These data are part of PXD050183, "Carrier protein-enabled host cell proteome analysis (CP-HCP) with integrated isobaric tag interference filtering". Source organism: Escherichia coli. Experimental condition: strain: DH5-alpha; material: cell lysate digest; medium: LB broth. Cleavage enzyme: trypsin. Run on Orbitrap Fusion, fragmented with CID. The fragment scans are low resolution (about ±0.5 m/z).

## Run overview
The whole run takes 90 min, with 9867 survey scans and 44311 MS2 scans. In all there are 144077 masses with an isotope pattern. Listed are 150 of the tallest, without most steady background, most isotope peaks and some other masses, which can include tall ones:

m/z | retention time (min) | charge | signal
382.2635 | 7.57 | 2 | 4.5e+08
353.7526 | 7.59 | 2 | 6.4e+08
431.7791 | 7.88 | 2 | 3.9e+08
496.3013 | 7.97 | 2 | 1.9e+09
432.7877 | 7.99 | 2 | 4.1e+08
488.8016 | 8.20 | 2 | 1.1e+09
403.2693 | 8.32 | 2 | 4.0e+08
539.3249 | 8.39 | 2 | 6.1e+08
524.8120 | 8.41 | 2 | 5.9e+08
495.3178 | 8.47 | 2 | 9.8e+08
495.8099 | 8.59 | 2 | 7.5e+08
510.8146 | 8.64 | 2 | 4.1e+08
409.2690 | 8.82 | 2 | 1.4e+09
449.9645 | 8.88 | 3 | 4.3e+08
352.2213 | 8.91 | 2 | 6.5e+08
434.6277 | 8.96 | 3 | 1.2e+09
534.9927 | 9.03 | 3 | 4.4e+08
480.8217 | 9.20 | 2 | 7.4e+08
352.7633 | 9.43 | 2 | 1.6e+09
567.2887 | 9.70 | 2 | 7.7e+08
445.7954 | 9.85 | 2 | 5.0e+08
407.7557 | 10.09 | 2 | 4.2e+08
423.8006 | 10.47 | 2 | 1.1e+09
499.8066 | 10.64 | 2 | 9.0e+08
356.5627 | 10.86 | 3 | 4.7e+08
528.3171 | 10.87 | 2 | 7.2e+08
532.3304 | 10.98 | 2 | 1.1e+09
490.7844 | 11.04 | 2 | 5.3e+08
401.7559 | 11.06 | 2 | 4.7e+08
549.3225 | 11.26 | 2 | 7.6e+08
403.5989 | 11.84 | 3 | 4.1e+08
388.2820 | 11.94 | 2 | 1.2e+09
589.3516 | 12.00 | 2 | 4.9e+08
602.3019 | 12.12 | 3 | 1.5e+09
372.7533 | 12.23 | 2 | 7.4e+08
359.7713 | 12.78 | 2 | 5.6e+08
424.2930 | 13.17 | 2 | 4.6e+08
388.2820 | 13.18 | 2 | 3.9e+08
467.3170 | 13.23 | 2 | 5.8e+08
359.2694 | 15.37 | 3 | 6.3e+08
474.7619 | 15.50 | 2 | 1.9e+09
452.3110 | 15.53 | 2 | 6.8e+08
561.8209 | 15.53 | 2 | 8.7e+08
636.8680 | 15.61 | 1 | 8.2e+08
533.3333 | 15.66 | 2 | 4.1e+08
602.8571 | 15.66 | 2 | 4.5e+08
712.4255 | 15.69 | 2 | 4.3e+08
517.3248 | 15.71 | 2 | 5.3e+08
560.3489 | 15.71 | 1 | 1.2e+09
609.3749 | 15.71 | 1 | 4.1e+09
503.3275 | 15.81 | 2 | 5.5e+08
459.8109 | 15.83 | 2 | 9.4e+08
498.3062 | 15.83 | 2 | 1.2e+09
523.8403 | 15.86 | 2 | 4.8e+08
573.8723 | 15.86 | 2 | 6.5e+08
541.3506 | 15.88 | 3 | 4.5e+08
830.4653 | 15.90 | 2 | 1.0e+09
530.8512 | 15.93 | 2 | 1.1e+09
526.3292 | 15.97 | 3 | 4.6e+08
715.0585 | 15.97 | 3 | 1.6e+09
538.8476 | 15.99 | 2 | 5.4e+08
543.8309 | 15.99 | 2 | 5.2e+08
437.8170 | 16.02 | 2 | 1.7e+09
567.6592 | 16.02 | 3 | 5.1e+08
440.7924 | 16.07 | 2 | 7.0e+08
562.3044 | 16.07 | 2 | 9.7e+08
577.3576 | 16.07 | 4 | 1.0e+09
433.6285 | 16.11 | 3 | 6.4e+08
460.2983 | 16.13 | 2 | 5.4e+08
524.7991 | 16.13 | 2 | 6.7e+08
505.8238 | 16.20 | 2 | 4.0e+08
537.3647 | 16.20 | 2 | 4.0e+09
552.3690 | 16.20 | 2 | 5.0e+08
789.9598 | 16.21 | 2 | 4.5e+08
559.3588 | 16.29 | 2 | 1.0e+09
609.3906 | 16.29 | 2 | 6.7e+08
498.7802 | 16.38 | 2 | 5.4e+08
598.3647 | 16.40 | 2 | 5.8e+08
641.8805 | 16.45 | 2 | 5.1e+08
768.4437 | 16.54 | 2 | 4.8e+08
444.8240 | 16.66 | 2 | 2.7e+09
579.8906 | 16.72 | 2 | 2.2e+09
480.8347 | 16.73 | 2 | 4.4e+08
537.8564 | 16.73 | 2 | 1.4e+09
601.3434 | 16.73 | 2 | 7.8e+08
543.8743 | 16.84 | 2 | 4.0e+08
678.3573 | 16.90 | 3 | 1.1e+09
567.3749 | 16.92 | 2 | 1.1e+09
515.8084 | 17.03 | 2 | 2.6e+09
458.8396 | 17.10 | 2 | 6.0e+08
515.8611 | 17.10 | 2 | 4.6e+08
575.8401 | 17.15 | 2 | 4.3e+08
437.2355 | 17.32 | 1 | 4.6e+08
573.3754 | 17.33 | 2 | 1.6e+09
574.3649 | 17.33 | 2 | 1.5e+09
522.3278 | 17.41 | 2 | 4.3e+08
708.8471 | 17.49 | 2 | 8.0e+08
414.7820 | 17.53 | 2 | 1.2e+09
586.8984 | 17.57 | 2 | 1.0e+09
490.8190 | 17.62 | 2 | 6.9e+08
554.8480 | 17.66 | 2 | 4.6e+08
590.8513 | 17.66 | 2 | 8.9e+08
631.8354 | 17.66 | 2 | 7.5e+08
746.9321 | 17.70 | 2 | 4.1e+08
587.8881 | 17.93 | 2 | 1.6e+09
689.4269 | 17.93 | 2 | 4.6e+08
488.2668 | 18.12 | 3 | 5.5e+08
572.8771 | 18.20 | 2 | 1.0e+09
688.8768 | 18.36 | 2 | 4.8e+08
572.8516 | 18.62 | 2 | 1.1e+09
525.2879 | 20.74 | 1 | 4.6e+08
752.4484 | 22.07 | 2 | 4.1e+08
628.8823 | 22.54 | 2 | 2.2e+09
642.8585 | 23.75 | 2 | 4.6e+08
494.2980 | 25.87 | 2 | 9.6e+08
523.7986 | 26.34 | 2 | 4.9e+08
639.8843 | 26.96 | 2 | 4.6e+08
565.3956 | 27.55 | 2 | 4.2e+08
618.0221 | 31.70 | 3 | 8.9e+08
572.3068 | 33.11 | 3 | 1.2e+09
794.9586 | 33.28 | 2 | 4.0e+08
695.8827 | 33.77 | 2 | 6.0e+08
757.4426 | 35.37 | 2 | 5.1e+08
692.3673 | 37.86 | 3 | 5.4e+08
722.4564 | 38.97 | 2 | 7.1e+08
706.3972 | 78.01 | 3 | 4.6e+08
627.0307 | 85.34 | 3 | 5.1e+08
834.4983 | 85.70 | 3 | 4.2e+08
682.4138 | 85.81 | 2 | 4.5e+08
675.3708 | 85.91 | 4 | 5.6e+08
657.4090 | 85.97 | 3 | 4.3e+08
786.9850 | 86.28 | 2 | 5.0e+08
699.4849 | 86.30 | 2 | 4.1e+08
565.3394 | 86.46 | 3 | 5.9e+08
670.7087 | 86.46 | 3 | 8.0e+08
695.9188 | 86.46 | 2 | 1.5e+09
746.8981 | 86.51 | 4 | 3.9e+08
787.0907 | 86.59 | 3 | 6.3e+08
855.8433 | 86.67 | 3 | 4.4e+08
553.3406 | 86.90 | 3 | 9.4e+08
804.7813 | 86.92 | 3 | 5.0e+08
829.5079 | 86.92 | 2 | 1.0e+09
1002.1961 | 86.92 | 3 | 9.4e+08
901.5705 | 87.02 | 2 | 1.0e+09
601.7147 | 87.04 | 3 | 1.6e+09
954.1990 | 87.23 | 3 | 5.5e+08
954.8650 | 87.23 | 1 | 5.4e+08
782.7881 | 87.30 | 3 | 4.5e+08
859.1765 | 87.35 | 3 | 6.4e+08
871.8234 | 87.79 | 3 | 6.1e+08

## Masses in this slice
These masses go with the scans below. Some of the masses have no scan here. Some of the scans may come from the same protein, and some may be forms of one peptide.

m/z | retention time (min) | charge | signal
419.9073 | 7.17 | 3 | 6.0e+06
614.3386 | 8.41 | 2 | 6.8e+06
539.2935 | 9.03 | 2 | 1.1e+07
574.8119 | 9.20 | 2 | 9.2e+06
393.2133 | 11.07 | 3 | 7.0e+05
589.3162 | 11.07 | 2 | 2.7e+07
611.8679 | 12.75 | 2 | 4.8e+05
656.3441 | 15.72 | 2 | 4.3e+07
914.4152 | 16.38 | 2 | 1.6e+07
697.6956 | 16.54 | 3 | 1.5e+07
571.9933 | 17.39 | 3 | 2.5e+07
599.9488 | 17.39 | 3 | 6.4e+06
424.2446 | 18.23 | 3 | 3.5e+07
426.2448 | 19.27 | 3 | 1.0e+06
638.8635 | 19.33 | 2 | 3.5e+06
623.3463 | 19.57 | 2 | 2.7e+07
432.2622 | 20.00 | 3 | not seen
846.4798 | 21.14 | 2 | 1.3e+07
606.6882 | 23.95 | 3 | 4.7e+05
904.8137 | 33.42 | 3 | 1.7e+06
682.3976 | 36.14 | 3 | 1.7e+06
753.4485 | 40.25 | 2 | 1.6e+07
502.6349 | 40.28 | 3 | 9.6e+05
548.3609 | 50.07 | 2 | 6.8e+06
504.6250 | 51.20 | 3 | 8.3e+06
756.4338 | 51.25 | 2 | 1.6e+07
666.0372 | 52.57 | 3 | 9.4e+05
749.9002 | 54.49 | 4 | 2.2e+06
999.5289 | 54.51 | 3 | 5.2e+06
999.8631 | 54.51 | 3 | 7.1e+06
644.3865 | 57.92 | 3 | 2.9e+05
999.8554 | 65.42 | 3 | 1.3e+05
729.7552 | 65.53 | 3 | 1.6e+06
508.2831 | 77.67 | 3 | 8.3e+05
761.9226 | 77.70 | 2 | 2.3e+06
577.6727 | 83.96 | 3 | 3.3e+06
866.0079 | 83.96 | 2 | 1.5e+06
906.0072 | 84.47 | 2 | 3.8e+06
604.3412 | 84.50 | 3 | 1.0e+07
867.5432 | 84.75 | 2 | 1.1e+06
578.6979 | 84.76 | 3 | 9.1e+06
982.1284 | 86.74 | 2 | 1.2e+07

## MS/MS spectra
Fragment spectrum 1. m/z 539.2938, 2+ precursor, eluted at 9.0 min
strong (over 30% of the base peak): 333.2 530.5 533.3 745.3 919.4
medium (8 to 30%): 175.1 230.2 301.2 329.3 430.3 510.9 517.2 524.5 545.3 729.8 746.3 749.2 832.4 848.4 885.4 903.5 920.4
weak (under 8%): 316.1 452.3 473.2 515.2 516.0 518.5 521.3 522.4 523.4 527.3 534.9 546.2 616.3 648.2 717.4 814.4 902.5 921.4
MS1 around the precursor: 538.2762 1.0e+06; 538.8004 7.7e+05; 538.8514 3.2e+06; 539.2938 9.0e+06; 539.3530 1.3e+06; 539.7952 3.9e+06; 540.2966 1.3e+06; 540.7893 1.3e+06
Match: (+229.16)-VTDAESAR (0.99)
Peak assignments:
175.1 y1
333.2 y3
533.3 y5
648.2 y6
749.2 y7
329.3 b1
430.3 b2
545.3 b3
616.3 b4
745.3 b5
832.4 b6
903.5 b7
316.1 y3-NH3
515.2 y5-H2O
527.3 b3-H2O
814.4 b6-H2O
885.4 b7-H2O
301.2 a1
517.2 a3
717.4 a5
530.5 p-H2O++
546.2 b3 iso1
746.3 b5 iso1

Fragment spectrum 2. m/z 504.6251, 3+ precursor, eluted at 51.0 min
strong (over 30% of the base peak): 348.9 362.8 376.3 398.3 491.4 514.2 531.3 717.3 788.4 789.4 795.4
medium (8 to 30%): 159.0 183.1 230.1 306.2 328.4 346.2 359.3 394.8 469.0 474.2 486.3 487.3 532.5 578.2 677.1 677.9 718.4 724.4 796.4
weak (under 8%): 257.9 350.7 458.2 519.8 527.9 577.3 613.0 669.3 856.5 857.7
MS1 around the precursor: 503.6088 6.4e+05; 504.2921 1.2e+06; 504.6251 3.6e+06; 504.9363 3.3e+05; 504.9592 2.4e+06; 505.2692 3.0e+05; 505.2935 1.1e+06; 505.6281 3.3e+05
Match: (+229.16)-GVQPIAWGDALR (0.99)
Peak assignments:
474.2 y4
531.3 y5
717.3 y6
788.4 y7
394.8 y7++
514.2 b3
306.2 b4++
724.4 b5
362.8 b5++
795.4 b6
398.3 b6++
491.4 b7++
519.8 b8++
577.3 b9++
613.0 b10++
669.3 b11++
486.3 a3
359.3 y3 or y6++
159.0 immonium W
718.4 y6 iso1
789.4 y7 iso1
796.4 b6 iso1

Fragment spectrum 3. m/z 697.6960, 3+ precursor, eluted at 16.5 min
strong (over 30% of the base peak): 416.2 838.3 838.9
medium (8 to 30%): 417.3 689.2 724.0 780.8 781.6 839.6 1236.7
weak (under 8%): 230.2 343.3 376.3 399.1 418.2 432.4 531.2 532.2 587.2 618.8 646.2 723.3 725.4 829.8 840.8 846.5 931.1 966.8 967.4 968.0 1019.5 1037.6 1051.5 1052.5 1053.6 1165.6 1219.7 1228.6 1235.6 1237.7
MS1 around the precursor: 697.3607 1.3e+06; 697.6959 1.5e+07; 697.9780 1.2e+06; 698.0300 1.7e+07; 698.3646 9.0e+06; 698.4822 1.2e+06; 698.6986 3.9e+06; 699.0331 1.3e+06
Match: (+229.16)-AYSGVRPLVASDDDPSGR (0.85); alternatively something unlisted (0.15)
Peak assignments:
416.2 y4
531.2 y5
1228.6 y12
432.4 b6++
723.3 b12++
780.8 b13++
838.9 b14++
689.2 b5-H2O
417.3 y4 iso1

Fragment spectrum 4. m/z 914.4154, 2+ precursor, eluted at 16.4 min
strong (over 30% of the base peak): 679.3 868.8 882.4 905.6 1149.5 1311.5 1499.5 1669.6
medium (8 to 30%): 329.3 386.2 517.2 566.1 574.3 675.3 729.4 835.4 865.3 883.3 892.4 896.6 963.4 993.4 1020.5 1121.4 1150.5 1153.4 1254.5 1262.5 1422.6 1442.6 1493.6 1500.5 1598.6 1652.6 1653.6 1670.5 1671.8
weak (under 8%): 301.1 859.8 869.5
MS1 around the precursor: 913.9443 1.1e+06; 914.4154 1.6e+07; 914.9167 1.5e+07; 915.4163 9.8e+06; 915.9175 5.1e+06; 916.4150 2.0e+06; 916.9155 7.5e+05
Match: (+229.16)-VGMGTC(+57.02)QGELC(+57.02)AC(+57.02)R (0.99)
Peak assignments:
566.1 y4
679.3 y5
865.3 y7
993.4 y8
1153.4 y9
1254.5 y10
1311.5 y11
1442.6 y12
1499.5 y13
329.3 b1
386.2 b2
517.2 b3
574.3 b4
675.3 b5
835.4 b6
963.4 b7
1020.5 b8
1149.5 b9
1262.5 b10
1422.6 b11
1493.6 b12
1653.6 b13
301.1 a1
1121.4 a9
905.6 p-H2O++
1150.5 b9 iso1
1500.5 y13 iso1

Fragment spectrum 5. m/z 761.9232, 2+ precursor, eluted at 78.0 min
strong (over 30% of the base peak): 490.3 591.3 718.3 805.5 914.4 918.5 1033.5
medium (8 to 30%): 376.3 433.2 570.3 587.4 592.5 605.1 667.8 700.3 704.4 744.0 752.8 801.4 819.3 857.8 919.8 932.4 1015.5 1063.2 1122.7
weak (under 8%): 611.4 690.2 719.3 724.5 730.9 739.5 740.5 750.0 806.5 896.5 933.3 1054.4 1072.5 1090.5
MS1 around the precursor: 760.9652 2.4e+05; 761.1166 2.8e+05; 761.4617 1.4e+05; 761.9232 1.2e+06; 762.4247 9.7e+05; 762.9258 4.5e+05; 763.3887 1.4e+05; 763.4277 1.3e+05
Match: DGLDGFITITGGK(+229.16) (0.99)
Peak assignments:
376.3 y1
433.2 y2
490.3 y3
591.3 y4
704.4 y5
805.5 y6
918.5 y7
1122.7 y9
605.1 b6
718.3 b7
819.3 b8
932.4 b9
1033.5 b10
1090.5 b11
700.3 b7-H2O
801.4 b8-H2O
914.4 b9-H2O
1015.5 b10-H2O
1072.5 b11-H2O
690.2 a7
752.8 p-H2O++
592.5 y4 iso1
719.3 b7 iso1
806.5 y6 iso1
933.3 b9 iso1

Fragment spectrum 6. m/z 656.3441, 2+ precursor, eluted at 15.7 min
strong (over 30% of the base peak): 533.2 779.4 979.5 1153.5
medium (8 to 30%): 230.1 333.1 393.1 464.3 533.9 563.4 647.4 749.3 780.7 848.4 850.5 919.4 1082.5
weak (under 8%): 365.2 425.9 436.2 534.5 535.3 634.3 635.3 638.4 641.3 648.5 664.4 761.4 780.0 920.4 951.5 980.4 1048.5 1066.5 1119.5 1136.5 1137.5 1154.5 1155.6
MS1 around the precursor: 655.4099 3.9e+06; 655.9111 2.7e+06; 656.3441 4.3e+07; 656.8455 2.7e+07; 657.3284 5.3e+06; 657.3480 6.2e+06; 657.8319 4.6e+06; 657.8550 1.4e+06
Against scan 1, the neutral mass is about 234.10 Da heavier. Recurring here: that scan's y3, y5 and y7. Moved by the same mass: scan 1's b1 to 563.4 (b3 here), b2 to 664.4 (b4 here), b3 to 779.4 (b5 here), b4 to 850.5 (b6 here), b5 to 979.5 (b7 here).
Match: (+229.16)-YAVTDAESAR (0.99)
Peak assignments:
333.1 y3
533.2 y5
749.3 y7
848.4 y8
919.4 y9
393.1 b1
464.3 b2
563.4 b3
664.4 b4
779.4 b5
850.5 b6
979.5 b7
1066.5 b8
1137.5 b9
761.4 b5-H2O
1048.5 b8-H2O
1119.5 b9-H2O
365.2 a1
436.2 a2
951.5 a7
647.4 p-H2O++
920.4 y9 iso1
980.4 b7 iso1

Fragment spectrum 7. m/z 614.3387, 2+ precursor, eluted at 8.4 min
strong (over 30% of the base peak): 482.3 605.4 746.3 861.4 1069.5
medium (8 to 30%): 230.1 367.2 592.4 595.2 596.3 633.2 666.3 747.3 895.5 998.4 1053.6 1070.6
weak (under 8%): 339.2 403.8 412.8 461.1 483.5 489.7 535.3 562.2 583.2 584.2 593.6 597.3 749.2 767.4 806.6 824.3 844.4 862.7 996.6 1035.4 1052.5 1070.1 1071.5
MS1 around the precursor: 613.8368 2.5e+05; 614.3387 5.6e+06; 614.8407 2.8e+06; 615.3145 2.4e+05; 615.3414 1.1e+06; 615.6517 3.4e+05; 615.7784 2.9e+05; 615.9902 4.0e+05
Match: (+229.16)-HDIATGATGR (0.99)
Peak assignments:
461.1 y5
562.2 y6
633.2 y7
746.3 y8
861.4 y9
367.2 b1
482.3 b2
595.2 b3
666.3 b4
767.4 b5
824.3 b6
895.5 b7
996.6 b8
1053.6 b9
844.4 y9-NH3
1035.4 b9-H2O
339.2 a1
605.4 p-H2O++
747.3 y8 iso1

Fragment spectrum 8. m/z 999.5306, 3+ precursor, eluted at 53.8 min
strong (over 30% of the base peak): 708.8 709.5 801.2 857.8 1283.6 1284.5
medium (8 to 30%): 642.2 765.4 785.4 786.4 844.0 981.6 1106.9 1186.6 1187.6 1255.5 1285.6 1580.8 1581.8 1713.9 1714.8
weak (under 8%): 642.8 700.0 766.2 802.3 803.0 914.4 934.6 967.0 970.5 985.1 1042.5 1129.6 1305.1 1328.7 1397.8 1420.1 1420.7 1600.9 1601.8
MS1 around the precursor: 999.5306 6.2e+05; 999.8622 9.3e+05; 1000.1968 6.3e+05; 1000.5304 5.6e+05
Match: (+229.16)-LGNTRPC(+57.02)TTADLALPGSQEPAEVTLR (0.99)
Peak assignments:
785.4 y7
914.4 y8
1186.6 y11
1283.6 y12
1580.8 y15
985.1 y19++
708.8 b11++
765.4 b12++
1600.9 b13
801.2 b13++
1713.9 b14
857.8 b14++
1106.9 b19++
1255.5 b22++
642.2 y12++ or b10-H2O++
786.4 y7 iso1
1284.5 y12 iso1
1581.8 y15 iso1
1601.8 b13 iso1
1714.8 b14 iso1

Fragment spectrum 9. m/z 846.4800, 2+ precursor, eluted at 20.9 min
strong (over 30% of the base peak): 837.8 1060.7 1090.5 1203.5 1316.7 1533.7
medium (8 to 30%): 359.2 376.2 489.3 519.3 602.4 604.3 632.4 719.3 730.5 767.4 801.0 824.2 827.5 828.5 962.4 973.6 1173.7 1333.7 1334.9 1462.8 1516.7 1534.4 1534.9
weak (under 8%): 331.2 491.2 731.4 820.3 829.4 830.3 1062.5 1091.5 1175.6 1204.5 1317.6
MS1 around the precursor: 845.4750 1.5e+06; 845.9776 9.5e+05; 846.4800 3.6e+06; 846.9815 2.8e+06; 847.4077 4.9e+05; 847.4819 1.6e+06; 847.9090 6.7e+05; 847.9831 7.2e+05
Match: (+229.16)-EC(+57.02)ISENQILK(+229.16) (0.99)
Peak assignments:
376.2 y1
489.3 y2
602.4 y3
730.5 y4
973.6 y6
1060.7 y7
1173.7 y8
1333.7 y9
359.2 b1
519.3 b2
632.4 b3
719.3 b4
962.4 b6
1090.5 b7
1203.5 b8
1316.7 b9
827.5 y5-NH3
331.2 a1
491.2 a2
604.3 a3
820.3 a5
1062.5 a7
1175.6 a8
837.8 p-H2O++
731.4 y4 iso1
1091.5 b7 iso1
1204.5 b8 iso1
1317.6 b9 iso1
1334.9 y9 iso1

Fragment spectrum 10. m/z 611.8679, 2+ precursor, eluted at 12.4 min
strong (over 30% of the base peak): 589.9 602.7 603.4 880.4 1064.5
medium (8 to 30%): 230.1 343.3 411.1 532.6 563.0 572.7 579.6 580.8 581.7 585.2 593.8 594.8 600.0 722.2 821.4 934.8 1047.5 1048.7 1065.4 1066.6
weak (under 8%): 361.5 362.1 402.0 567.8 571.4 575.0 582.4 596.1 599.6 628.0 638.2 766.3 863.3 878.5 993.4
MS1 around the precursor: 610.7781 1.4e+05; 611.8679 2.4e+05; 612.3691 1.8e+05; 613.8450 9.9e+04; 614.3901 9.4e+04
Match: (+229.16)-INQHVINR (0.99)
Peak assignments:
402.0 y3
638.2 y5
766.3 y6
880.4 y7
343.3 b1
585.2 b3
722.2 b4
821.4 b5
934.8 b6
1048.7 b7
863.3 y7-NH3
602.7 p-H2O++

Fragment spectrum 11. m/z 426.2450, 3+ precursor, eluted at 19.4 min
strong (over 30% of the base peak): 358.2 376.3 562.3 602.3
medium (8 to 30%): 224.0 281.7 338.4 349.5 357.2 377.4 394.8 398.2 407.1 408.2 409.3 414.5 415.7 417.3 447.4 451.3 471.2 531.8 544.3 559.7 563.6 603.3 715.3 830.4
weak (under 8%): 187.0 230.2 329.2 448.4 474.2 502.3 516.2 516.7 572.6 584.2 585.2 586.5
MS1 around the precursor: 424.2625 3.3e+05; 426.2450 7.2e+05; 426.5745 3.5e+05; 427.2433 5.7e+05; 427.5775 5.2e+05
Match: LTAANMLDAK(+229.16) (0.99)
Peak assignments:
376.3 y1
447.4 y2
562.3 y3
281.7 y3++
338.4 y4++
531.8 y8++
357.2 b4
471.2 b5
602.3 b6
715.3 b7
830.4 b8
415.7 b8++
451.3 b9++
544.3 y3-H2O
394.8 y5-H2O++
584.2 b6-H2O
585.2 b6-NH3
358.2 b7++ or y1-H2O
377.4 y1 iso1
448.4 y2 iso1
603.3 b6 iso1

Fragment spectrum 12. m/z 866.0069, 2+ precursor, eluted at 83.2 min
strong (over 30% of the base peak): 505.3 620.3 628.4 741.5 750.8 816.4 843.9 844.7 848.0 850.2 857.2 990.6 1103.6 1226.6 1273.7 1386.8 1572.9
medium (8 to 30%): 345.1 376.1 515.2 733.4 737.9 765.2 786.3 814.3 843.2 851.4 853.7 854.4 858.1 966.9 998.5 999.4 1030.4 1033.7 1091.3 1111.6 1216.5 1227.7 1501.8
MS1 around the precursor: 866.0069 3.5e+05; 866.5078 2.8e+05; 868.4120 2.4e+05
Match: (+229.16)-DLGLIEQIDEK(+229.16) (0.99)
Peak assignments:
376.1 y1
505.3 y2
620.3 y3
733.4 y4
990.6 y6
1103.6 y7
1216.5 y8
1273.7 y9
1386.8 y10
345.1 b1
515.2 b3
628.4 b4
741.5 b5
998.5 b7
1111.6 b8
1226.6 b9
857.2 p-H2O++
1227.7 b9 iso1

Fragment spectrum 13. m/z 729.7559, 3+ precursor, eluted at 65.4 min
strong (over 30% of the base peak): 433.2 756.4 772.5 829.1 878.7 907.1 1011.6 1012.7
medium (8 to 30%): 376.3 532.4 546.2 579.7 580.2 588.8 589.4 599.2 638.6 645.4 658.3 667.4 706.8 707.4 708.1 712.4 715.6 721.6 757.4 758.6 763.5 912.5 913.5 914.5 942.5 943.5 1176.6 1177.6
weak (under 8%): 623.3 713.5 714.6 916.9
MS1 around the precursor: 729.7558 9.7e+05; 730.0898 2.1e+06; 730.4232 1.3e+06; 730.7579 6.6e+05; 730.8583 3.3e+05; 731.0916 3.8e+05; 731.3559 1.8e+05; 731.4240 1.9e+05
Match: (+229.16)-NAALLAEVPHSVPAVTVNR (0.90)
Peak assignments:
756.4 y7
942.5 y9
1176.6 y11
588.8 y11++
638.6 y12++
712.4 b5
912.5 b7
1011.6 b8
623.3 b10++
667.4 b11++
707.4 b12-H2O++
713.5 b5 iso1
757.4 y7 iso1
913.5 b7 iso1
1012.7 b8 iso1

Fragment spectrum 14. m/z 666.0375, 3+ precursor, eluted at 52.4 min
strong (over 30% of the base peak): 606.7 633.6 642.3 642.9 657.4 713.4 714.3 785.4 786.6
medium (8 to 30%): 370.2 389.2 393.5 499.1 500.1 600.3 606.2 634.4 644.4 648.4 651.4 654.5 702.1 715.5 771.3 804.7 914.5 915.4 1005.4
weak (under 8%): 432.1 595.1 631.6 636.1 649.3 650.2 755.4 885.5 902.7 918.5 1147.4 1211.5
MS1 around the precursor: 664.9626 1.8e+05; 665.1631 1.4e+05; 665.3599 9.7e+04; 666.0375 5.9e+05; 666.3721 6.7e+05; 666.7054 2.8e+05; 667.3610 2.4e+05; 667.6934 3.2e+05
Relative to scan 8, this peptide measures about 1000.48 Da lighter. Recurring here: scan 8's y7 and y8. Shifted by that mass, divided by the ion's charge: scan 8's b13 to 600.3 (b4 here), b14 to 713.4 (b5 here), b19++ to 606.7 (b10++ here).
Match: (+229.16)-ADLALPGSQEPAEVTLR (0.90)
Peak assignments:
389.2 y3
785.4 y7
393.5 y7++
914.5 y8
642.3 y12++
600.3 b4
713.4 b5
1211.5 b10
606.7 b10++
804.7 b14++

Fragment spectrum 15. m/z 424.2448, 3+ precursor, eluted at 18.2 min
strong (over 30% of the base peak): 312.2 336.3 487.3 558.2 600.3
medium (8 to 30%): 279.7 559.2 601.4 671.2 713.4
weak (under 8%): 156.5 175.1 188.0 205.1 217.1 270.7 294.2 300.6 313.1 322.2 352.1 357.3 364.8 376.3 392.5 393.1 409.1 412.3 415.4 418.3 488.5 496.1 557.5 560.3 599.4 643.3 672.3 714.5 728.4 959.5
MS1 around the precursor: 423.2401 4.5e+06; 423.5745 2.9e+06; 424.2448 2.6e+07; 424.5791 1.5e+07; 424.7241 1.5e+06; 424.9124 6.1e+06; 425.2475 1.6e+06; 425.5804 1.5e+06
Match: (+229.16)-GSLLIMDHR (0.99)
Peak assignments:
175.1 y1
312.2 y2
156.5 y2++
558.2 y4
279.7 y4++
671.2 y5
336.3 y5++
487.3 b3
600.3 b4
300.6 b4++
713.4 b5
357.3 b5++
959.5 b7
409.1 y3-H2O
488.5 b3 iso1
559.2 y4 iso1
601.4 b4 iso1
672.3 y5 iso1
714.5 b5 iso1

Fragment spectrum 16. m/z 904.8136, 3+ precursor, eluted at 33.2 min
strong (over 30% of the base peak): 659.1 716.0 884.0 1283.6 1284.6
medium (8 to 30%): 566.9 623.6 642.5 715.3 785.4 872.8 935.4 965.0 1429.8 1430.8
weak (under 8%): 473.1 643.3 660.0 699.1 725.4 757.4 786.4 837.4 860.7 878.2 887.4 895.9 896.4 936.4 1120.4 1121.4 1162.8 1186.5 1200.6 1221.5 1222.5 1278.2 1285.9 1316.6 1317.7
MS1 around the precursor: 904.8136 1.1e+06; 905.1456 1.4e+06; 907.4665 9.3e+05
Relative to scan 8, this peptide measures about 284.15 Da lighter. Shared peaks include scan 8's y7, y11 and y12. Shifted by that mass, divided by the ion's charge: that scan's b11++ to 566.9 (b8++ here), b12++ to 623.6 (b9++ here), b13 to 1316.6 (b10 here), b13++ to 659.1 (b10++ here), b14 to 1429.8 (b11 here).
Match: (+229.16)-TRPC(+57.02)TTADLALPGSQEPAEVTLR (0.90)
Peak assignments:
785.4 y7
1186.5 y11
1283.6 y12
642.5 y12++
699.1 y13++
884.0 y17++
566.9 b8++
623.6 b9++
1316.6 b10
659.1 b10++
1429.8 b11
715.3 b11++
965.0 b16++
1162.8 b20++
896.4 y8-H2O
725.4 y14-H2O++
786.4 y7 iso1
1284.6 y12 iso1
1430.8 b11 iso1

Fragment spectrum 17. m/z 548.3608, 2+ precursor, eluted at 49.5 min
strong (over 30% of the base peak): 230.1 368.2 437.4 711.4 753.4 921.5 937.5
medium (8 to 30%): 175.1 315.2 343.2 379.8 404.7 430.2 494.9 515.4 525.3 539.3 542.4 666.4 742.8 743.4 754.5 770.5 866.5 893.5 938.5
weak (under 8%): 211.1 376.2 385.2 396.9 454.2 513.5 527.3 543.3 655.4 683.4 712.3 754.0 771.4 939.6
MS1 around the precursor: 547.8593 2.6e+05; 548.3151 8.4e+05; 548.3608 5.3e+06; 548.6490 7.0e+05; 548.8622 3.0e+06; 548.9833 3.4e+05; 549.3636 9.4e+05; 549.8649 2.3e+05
Match: (+229.16)-ISLPAPLR (0.98)
Peak assignments:
175.1 y1
385.2 y3
666.4 y6
753.4 y7
343.2 b1
430.2 b2
543.3 b3
711.4 b5
921.5 b7
525.3 b3-H2O
315.2 a1
515.4 a3
683.4 a5
893.5 a7
368.2 y3-NH3 or y7-H2O++
539.3 p-H2O++
712.3 b5 iso1

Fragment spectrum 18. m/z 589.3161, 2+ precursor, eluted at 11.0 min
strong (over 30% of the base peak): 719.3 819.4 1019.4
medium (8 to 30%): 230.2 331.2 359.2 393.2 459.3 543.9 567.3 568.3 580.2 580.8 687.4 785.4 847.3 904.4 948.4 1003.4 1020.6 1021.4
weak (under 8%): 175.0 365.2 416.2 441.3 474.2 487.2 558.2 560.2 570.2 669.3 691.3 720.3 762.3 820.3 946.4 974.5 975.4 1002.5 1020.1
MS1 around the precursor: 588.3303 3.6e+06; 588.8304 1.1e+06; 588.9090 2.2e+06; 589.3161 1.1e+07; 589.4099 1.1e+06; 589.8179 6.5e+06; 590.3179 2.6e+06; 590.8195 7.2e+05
Match: (+229.16)-EGATVC(+57.02)GVR (0.95)
Peak assignments:
175.0 y1
691.3 y6
762.3 y7
819.4 y8
359.2 b1
416.2 b2
487.2 b3
687.4 b5
847.3 b6
904.4 b7
1003.4 b8
474.2 y4-NH3
570.2 b4-H2O
669.3 b5-H2O
459.3 a3
560.2 a4
975.4 a8
331.2 y3 or a1
580.2 p-H2O++
820.3 y8 iso1

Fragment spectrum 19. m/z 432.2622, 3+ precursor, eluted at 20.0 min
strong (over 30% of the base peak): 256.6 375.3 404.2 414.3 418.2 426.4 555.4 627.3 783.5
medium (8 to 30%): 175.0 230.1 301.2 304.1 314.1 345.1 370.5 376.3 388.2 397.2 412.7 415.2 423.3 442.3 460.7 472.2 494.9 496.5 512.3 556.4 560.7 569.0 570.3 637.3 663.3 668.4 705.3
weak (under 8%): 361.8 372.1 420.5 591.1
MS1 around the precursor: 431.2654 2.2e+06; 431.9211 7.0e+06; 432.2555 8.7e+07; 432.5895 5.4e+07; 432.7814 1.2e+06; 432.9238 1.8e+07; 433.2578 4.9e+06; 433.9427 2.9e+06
Match: (+229.16)-IVLLDHAER (0.99)
Peak assignments:
175.0 y1
304.1 y2
375.3 y3
512.3 y4
256.6 y4++
627.3 y5
314.1 y5++
442.3 b2
555.4 b3
668.4 b4
783.5 b5
460.7 b6++
496.5 b7++
361.8 y6-H2O++
414.3 a2
426.4 p-H2O+++
376.3 y3 iso1
556.4 b3 iso1

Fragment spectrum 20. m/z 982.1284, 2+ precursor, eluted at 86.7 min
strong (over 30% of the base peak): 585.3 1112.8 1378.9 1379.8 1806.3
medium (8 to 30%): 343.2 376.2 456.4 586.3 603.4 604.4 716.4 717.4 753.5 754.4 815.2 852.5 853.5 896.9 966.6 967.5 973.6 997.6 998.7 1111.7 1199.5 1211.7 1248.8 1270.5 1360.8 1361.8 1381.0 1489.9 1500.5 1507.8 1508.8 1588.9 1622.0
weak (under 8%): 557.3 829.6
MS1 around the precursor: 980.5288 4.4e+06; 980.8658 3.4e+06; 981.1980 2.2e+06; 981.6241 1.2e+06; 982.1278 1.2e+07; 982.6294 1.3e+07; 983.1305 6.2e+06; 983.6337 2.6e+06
Match: (+229.16)-IIEPAVNPALIGAVK(+229.16) (0.99)
Peak assignments:
376.2 y1
603.4 y4
716.4 y5
829.6 y6
997.6 y8
1111.7 y9
1378.9 y12
1507.8 y13
343.2 b1
456.4 b2
585.3 b3
753.5 b5
852.5 b6
966.6 b7
1360.8 b11
1361.8 y12-NH3
1489.9 y13-H2O
557.3 a3
604.4 y4 iso1

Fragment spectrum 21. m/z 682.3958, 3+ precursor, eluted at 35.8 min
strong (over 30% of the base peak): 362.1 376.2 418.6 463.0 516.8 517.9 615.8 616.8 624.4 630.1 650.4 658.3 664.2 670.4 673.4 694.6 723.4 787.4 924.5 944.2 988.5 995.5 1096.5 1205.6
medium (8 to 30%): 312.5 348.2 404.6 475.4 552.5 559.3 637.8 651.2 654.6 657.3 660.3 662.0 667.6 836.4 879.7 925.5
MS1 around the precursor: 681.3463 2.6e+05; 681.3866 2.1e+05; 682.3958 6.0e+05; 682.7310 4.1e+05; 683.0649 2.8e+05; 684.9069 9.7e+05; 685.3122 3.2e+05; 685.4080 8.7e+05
Match: (+229.16)-EHGAVILTAHEVTGLIR (0.99)
Peak assignments:
559.3 y5
658.3 y6
787.4 y7
924.5 y8
463.0 y8++
995.5 y9
1096.5 y10
662.0 y12++
312.5 b4++
723.4 b5
362.1 b5++
836.4 b6
418.6 b6++
475.4 b7++
630.1 b10++
694.6 b11++
879.7 b15++
552.5 b9-H2O++
624.4 b4 or b16+++
925.5 y8 iso1

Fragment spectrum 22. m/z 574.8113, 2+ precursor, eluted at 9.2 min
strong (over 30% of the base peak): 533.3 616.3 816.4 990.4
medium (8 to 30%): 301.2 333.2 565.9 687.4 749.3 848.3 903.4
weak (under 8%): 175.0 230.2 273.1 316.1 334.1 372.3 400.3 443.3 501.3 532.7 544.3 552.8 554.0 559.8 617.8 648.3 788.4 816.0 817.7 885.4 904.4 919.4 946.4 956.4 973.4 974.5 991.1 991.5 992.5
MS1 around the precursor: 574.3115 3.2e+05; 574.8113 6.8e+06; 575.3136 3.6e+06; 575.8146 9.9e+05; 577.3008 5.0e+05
Against scan 1, the neutral mass is about 71.03 Da heavier. Recurring here: that scan's y1, y3, y5, y6 and y7. Moved by the same mass: scan 1's b1 to 400.3 (b2 here), b2 to 501.3 (b3 here), b3 to 616.3 (b4 here), b4 to 687.4 (b5 here), b5 to 816.4 (b6 here).
Match: (+229.16)-AVTDAESAR (0.99)
Peak assignments:
175.0 y1
333.2 y3
533.3 y5
648.3 y6
749.3 y7
848.3 y8
301.2 b1
400.3 b2
501.3 b3
616.3 b4
687.4 b5
816.4 b6
903.4 b7
974.5 b8
885.4 b7-H2O
956.4 b8-H2O
273.1 a1
372.3 a2
788.4 a6
565.9 p-H2O++
904.4 b7 iso1

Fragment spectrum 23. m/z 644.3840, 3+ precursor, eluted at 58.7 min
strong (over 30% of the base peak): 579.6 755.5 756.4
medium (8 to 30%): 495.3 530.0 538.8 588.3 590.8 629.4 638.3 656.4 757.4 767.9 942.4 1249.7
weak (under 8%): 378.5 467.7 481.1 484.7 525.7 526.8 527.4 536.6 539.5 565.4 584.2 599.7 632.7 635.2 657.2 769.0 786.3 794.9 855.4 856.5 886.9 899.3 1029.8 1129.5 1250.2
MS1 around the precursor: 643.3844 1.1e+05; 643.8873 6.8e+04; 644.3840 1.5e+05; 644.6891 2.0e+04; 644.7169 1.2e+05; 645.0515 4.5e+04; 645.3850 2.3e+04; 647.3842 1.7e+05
Against scan 13, this peptide measures about 256.12 Da lighter. The peaks in common include that scan's y7 and y9. Moved by the same mass, divided by the ion's charge: that scan's b7 to 656.4 (b4 here), b8 to 755.5 (b5 here), b10++ to 495.3 (b7++ here).
Match: (+229.16)-LLAEVPHSVPAVTVNR (0.99)
Peak assignments:
588.3 y5
756.4 y7
855.4 y8
942.4 y9
794.9 y15++
527.4 b3
656.4 b4
755.5 b5
495.3 b7++
538.8 b8++
629.4 y12-H2O++
530.0 b8-H2O++
579.6 b9-H2O++ or y11-H2O++
757.4 y7 iso1

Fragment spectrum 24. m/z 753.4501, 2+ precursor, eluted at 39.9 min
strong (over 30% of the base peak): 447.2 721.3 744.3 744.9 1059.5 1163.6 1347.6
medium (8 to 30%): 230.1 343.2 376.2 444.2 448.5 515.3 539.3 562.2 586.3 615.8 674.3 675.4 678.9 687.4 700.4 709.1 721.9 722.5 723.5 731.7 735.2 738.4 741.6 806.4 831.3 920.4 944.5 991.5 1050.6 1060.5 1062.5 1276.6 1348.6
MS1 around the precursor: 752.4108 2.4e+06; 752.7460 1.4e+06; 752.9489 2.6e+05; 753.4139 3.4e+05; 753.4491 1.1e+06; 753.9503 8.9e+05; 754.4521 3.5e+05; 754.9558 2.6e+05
Compared with scan 11, this peptide measures about 229.17 Da heavier. The peaks in common include that scan's y1, y2 and y3. Shifted by that mass: scan 11's b4 to 586.3, b5 to 700.4, b6 to 831.3, b7 to 944.5, b8 to 1059.5.
Match: (+229.16)-LTAANMLDAK(+229.16) (0.99)
Peak assignments:
376.2 y1
447.2 y2
562.2 y3
675.4 y4
806.4 y5
920.4 y6
991.5 y7
1062.5 y8
1163.6 y9
343.2 b1
444.2 b2
515.3 b3
586.3 b4
700.4 b5
831.3 b6
944.5 b7
1059.5 b8
744.3 p-H2O++
1060.5 b8 iso1

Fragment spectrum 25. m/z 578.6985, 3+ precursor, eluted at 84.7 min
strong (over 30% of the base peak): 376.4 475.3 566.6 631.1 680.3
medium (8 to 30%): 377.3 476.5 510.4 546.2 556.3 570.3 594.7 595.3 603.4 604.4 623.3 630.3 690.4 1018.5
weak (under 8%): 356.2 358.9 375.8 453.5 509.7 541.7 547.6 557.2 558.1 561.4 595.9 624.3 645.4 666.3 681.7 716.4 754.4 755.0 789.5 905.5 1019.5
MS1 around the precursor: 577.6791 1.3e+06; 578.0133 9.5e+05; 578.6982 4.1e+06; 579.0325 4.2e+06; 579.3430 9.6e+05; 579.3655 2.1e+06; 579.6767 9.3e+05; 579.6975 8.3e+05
Relative to scan 20, the neutral mass is about 229.17 Da lighter. Recurring here: scan 20's y1, y4 and y5. Moved by the same mass: scan 20's b3 to 356.2, b6 to 623.3.
Match: IIEPAVNPALIGAVK(+229.16) (0.99)
Peak assignments:
376.4 y1
475.3 y2
546.2 y3
603.4 y4
716.4 y5
358.9 y5++
556.3 y9++
690.4 y12++
754.4 y13++
356.2 b3
623.3 b6
905.5 b9
1018.5 b10
509.7 b10++
566.6 b11++
594.7 b12++
630.3 b13++
680.3 b14++
377.3 y1 iso1
476.5 y2 iso1
604.4 y4 iso1
624.3 b6 iso1

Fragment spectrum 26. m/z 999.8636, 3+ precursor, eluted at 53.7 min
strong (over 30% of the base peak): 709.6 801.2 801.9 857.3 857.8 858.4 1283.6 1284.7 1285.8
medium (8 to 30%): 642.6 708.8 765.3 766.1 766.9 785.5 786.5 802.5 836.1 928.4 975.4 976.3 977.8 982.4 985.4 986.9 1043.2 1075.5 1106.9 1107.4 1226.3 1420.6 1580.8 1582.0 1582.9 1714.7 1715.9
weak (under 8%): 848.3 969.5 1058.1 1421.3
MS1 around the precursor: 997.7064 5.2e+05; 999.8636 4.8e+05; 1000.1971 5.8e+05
Match: (+229.16)-LGNTRPC(+57.02)TTADLALPGSQEPAEVTLR as its M+1 isotope (0.25); alternatively (+229.16)-LGNTRPC(+57.02)TTADLALPGSQ(+0.98)EPAEVTLR (0.25); alternatively (+229.16)-LGN(+0.98)TRPC(+57.02)TTADLALPGSQEPAEVTLR (0.20); alternatively something unlisted (0.30)
Peak assignments (best match):
785.5 y7
1283.6 y12
1580.8 y15
985.4 y19++
708.8 b11++
765.3 b12++
801.2 b13++
857.8 b14++
977.8 b17++
1106.9 b19++
1284.7 b10-NH3
642.6 y12++ or b10-H2O++
1285.8 b10-NH3 iso1

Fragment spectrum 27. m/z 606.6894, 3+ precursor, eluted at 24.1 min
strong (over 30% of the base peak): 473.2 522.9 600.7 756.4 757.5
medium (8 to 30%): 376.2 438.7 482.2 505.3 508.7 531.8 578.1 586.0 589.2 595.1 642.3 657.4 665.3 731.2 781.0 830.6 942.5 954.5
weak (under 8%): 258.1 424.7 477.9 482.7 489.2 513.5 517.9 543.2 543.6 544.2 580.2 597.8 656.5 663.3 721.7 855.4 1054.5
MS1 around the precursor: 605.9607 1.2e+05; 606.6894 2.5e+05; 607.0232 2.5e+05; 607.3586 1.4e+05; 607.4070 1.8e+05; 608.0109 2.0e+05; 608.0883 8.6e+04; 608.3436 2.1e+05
Relative to scan 23, this peptide measures about 113.08 Da lighter. The peaks in common include that scan's y7, y8 and y9. Shifted by that mass, divided by the ion's charge: that scan's b4 to 543.2 (b3 here), b7++ to 438.7 (b6++ here), b8++ to 482.2 (b7++ here).
Match: (+229.16)-LAEVPHSVPAVTVNR (0.99)
Peak assignments:
489.2 y4
756.4 y7
855.4 y8
942.5 y9
589.2 y11++
543.2 b3
438.7 b6++
482.2 b7++
665.3 b11++
473.2 b7-H2O++
522.9 b8-H2O++
656.5 b11-H2O++
642.3 b4 or y6-NH3
600.7 p-H2O+++
757.5 y7 iso1

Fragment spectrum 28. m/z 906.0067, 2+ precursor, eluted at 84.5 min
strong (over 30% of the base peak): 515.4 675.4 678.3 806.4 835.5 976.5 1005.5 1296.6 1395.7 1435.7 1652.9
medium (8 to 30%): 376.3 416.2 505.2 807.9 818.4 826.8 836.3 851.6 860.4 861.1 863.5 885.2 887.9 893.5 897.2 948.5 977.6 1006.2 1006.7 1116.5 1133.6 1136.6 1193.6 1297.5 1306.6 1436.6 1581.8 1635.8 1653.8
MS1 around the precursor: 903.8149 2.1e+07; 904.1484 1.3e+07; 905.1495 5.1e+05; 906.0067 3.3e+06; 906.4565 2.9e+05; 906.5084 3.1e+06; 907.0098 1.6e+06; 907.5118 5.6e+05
Match: (+229.16)-WVYQGLC(+57.02)GLEK(+229.16) (0.99)
Peak assignments:
376.3 y1
505.2 y2
675.4 y4
835.5 y5
948.5 y6
1005.5 y7
1133.6 y8
1296.6 y9
1395.7 y10
416.2 b1
515.4 b2
678.3 b3
806.4 b4
863.5 b5
976.5 b6
1136.6 b7
1193.6 b8
1306.6 b9
1435.7 b10
818.4 y5-NH3
1116.5 y8-NH3
897.2 p-H2O++
836.3 y5 iso1
977.6 b6 iso1
1297.5 y9 iso1
1436.6 b10 iso1

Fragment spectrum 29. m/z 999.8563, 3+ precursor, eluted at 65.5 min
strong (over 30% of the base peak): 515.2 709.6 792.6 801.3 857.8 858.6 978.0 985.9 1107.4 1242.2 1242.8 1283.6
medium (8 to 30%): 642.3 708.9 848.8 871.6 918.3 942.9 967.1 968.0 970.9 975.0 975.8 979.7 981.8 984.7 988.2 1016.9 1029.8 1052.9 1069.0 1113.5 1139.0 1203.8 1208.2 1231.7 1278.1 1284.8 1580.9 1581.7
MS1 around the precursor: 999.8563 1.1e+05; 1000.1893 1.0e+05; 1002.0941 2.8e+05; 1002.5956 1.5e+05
Against scan 8, the neutral mass is about 0.98 Da heavier. The peaks in common include that scan's b13++, b14++, y12 and y15.
Match: (+229.16)-LGN(+0.98)TRPC(+57.02)TTADLALPGSQEPAEVTLR (0.90)
Peak assignments:
1283.6 y12
642.3 y12++
1580.9 y15
1242.2 y23++
1029.8 b7
1231.7 b9
709.6 b11++
801.3 b13++
857.8 b14++
1107.4 b19++
792.6 b13-H2O++
515.2 b3 or b7++
848.8 y16++ or b14-H2O++
1113.5 y21++ or b8-NH3

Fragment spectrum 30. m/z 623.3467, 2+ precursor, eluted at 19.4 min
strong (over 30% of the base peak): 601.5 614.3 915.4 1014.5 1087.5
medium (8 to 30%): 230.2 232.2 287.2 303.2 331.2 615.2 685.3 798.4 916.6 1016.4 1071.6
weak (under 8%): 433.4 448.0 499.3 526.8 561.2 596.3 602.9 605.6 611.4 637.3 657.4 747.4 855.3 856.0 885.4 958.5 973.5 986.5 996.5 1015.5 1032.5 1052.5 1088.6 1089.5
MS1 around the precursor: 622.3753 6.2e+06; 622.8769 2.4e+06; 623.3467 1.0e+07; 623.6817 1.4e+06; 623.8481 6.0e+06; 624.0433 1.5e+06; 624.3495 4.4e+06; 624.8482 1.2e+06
Match: (+229.16)-TPAWLSEGR (0.99)
Peak assignments:
232.2 y2
561.2 y5
747.4 y6
915.4 y8
331.2 b1
499.3 b3
685.3 b4
798.4 b5
885.4 b6
1014.5 b7
1071.6 b8
996.5 b7-H2O
303.2 a1
657.4 a4
986.5 a7
614.3 p-H2O++
916.6 y8 iso1
1015.5 b7 iso1

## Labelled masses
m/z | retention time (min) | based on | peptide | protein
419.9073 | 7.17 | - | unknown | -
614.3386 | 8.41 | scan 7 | (+229.16)-HDIATGATGR | glpA
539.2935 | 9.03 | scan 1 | (+229.16)-VTDAESAR | glpA
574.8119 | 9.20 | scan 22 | (+229.16)-AVTDAESAR | glpA
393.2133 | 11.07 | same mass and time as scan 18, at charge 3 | (+229.16)-EGATVC(+57.02)GVR | glpA
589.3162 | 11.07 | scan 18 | (+229.16)-EGATVC(+57.02)GVR | glpA
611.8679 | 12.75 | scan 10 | (+229.16)-INQHVINR | glpA
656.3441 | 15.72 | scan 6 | (+229.16)-YAVTDAESAR | glpA
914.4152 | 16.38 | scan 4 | (+229.16)-VGMGTC(+57.02)QGELC(+57.02)AC(+57.02)R | glpA
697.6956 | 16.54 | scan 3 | (+229.16)-AYSGVRPLVASDDDPSGR | glpA
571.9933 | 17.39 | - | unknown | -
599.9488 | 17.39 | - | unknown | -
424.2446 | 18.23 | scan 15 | (+229.16)-GSLLIMDHR | glpA
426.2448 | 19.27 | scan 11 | LTAANMLDAK(+229.16) | glpA
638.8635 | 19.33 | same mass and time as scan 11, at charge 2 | LTAANMLDAK(+229.16) | glpA
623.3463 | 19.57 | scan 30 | (+229.16)-TPAWLSEGR | glpA
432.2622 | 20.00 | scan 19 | (+229.16)-IVLLDHAER | glpA
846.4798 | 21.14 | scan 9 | (+229.16)-EC(+57.02)ISENQILK(+229.16) | glpA
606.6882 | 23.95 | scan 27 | (+229.16)-LAEVPHSVPAVTVNR | fadA
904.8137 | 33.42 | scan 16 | (+229.16)-TRPC(+57.02)TTADLALPGSQEPAEVTLR | glpA
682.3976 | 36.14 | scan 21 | (+229.16)-EHGAVILTAHEVTGLIR | glpA
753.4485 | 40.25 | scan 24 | (+229.16)-LTAANMLDAK(+229.16) | glpA
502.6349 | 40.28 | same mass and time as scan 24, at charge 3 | (+229.16)-LTAANMLDAK(+229.16) | glpA
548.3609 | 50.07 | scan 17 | (+229.16)-ISLPAPLR | glpA
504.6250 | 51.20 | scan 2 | (+229.16)-GVQPIAWGDALR | glpA
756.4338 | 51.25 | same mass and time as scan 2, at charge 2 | (+229.16)-GVQPIAWGDALR | glpA
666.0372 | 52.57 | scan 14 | (+229.16)-ADLALPGSQEPAEVTLR | glpA
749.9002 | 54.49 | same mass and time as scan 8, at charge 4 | (+229.16)-LGNTRPC(+57.02)TTADLALPGSQEPAEVTLR | glpA
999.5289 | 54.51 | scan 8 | (+229.16)-LGNTRPC(+57.02)TTADLALPGSQEPAEVTLR | glpA
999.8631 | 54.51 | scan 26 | (+229.16)-LGNTRPC(+57.02)TTADLALPGSQEPAEVTLR as its M+1 isotope (only a guess) | glpA, if the peptide is right
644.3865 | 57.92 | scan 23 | (+229.16)-LLAEVPHSVPAVTVNR | fadA
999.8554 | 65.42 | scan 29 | (+229.16)-LGN(+0.98)TRPC(+57.02)TTADLALPGSQEPAEVTLR | glpA
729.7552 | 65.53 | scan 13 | (+229.16)-NAALLAEVPHSVPAVTVNR | fadA
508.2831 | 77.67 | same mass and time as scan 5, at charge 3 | DGLDGFITITGGK(+229.16) | glpA
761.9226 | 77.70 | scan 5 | DGLDGFITITGGK(+229.16) | glpA
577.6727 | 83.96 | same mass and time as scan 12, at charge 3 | (+229.16)-DLGLIEQIDEK(+229.16) | fadA
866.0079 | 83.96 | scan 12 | (+229.16)-DLGLIEQIDEK(+229.16) | fadA
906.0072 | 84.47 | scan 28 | (+229.16)-WVYQGLC(+57.02)GLEK(+229.16) | glpA
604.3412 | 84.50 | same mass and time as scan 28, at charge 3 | (+229.16)-WVYQGLC(+57.02)GLEK(+229.16) | glpA
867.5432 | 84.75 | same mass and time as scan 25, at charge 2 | IIEPAVNPALIGAVK(+229.16) | glpA
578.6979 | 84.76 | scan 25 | IIEPAVNPALIGAVK(+229.16) | glpA
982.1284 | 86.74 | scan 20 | (+229.16)-IIEPAVNPALIGAVK(+229.16) | glpA

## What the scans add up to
- Scans 1, 2, 3, 4, 5, 6, 7, 8, 9, 10, 11, 14, 15, 16, 17, 18, 19, 20, 21, 22, 24, 25, 28, 29 and 30: 22 peptides of Anaerobic glycerol-3-phosphate dehydrogenase subunit A (glpA, P0A9C1). These scans cover residues 40-49, 60-79, 128-142, 153-188, 231-247, 310-327, 333-354, 373-398, 401-408, 419-427, 465-478, 508-519 and 526-536 of its 542 residues. Scan 26 may belong here too.
- Scans 12, 13, 23 and 27: 4 peptides of 3-ketoacyl-CoA thiolase (fadA, Q8X8J4). These scans cover residues 71-89 and 321-331 of its 387 residues.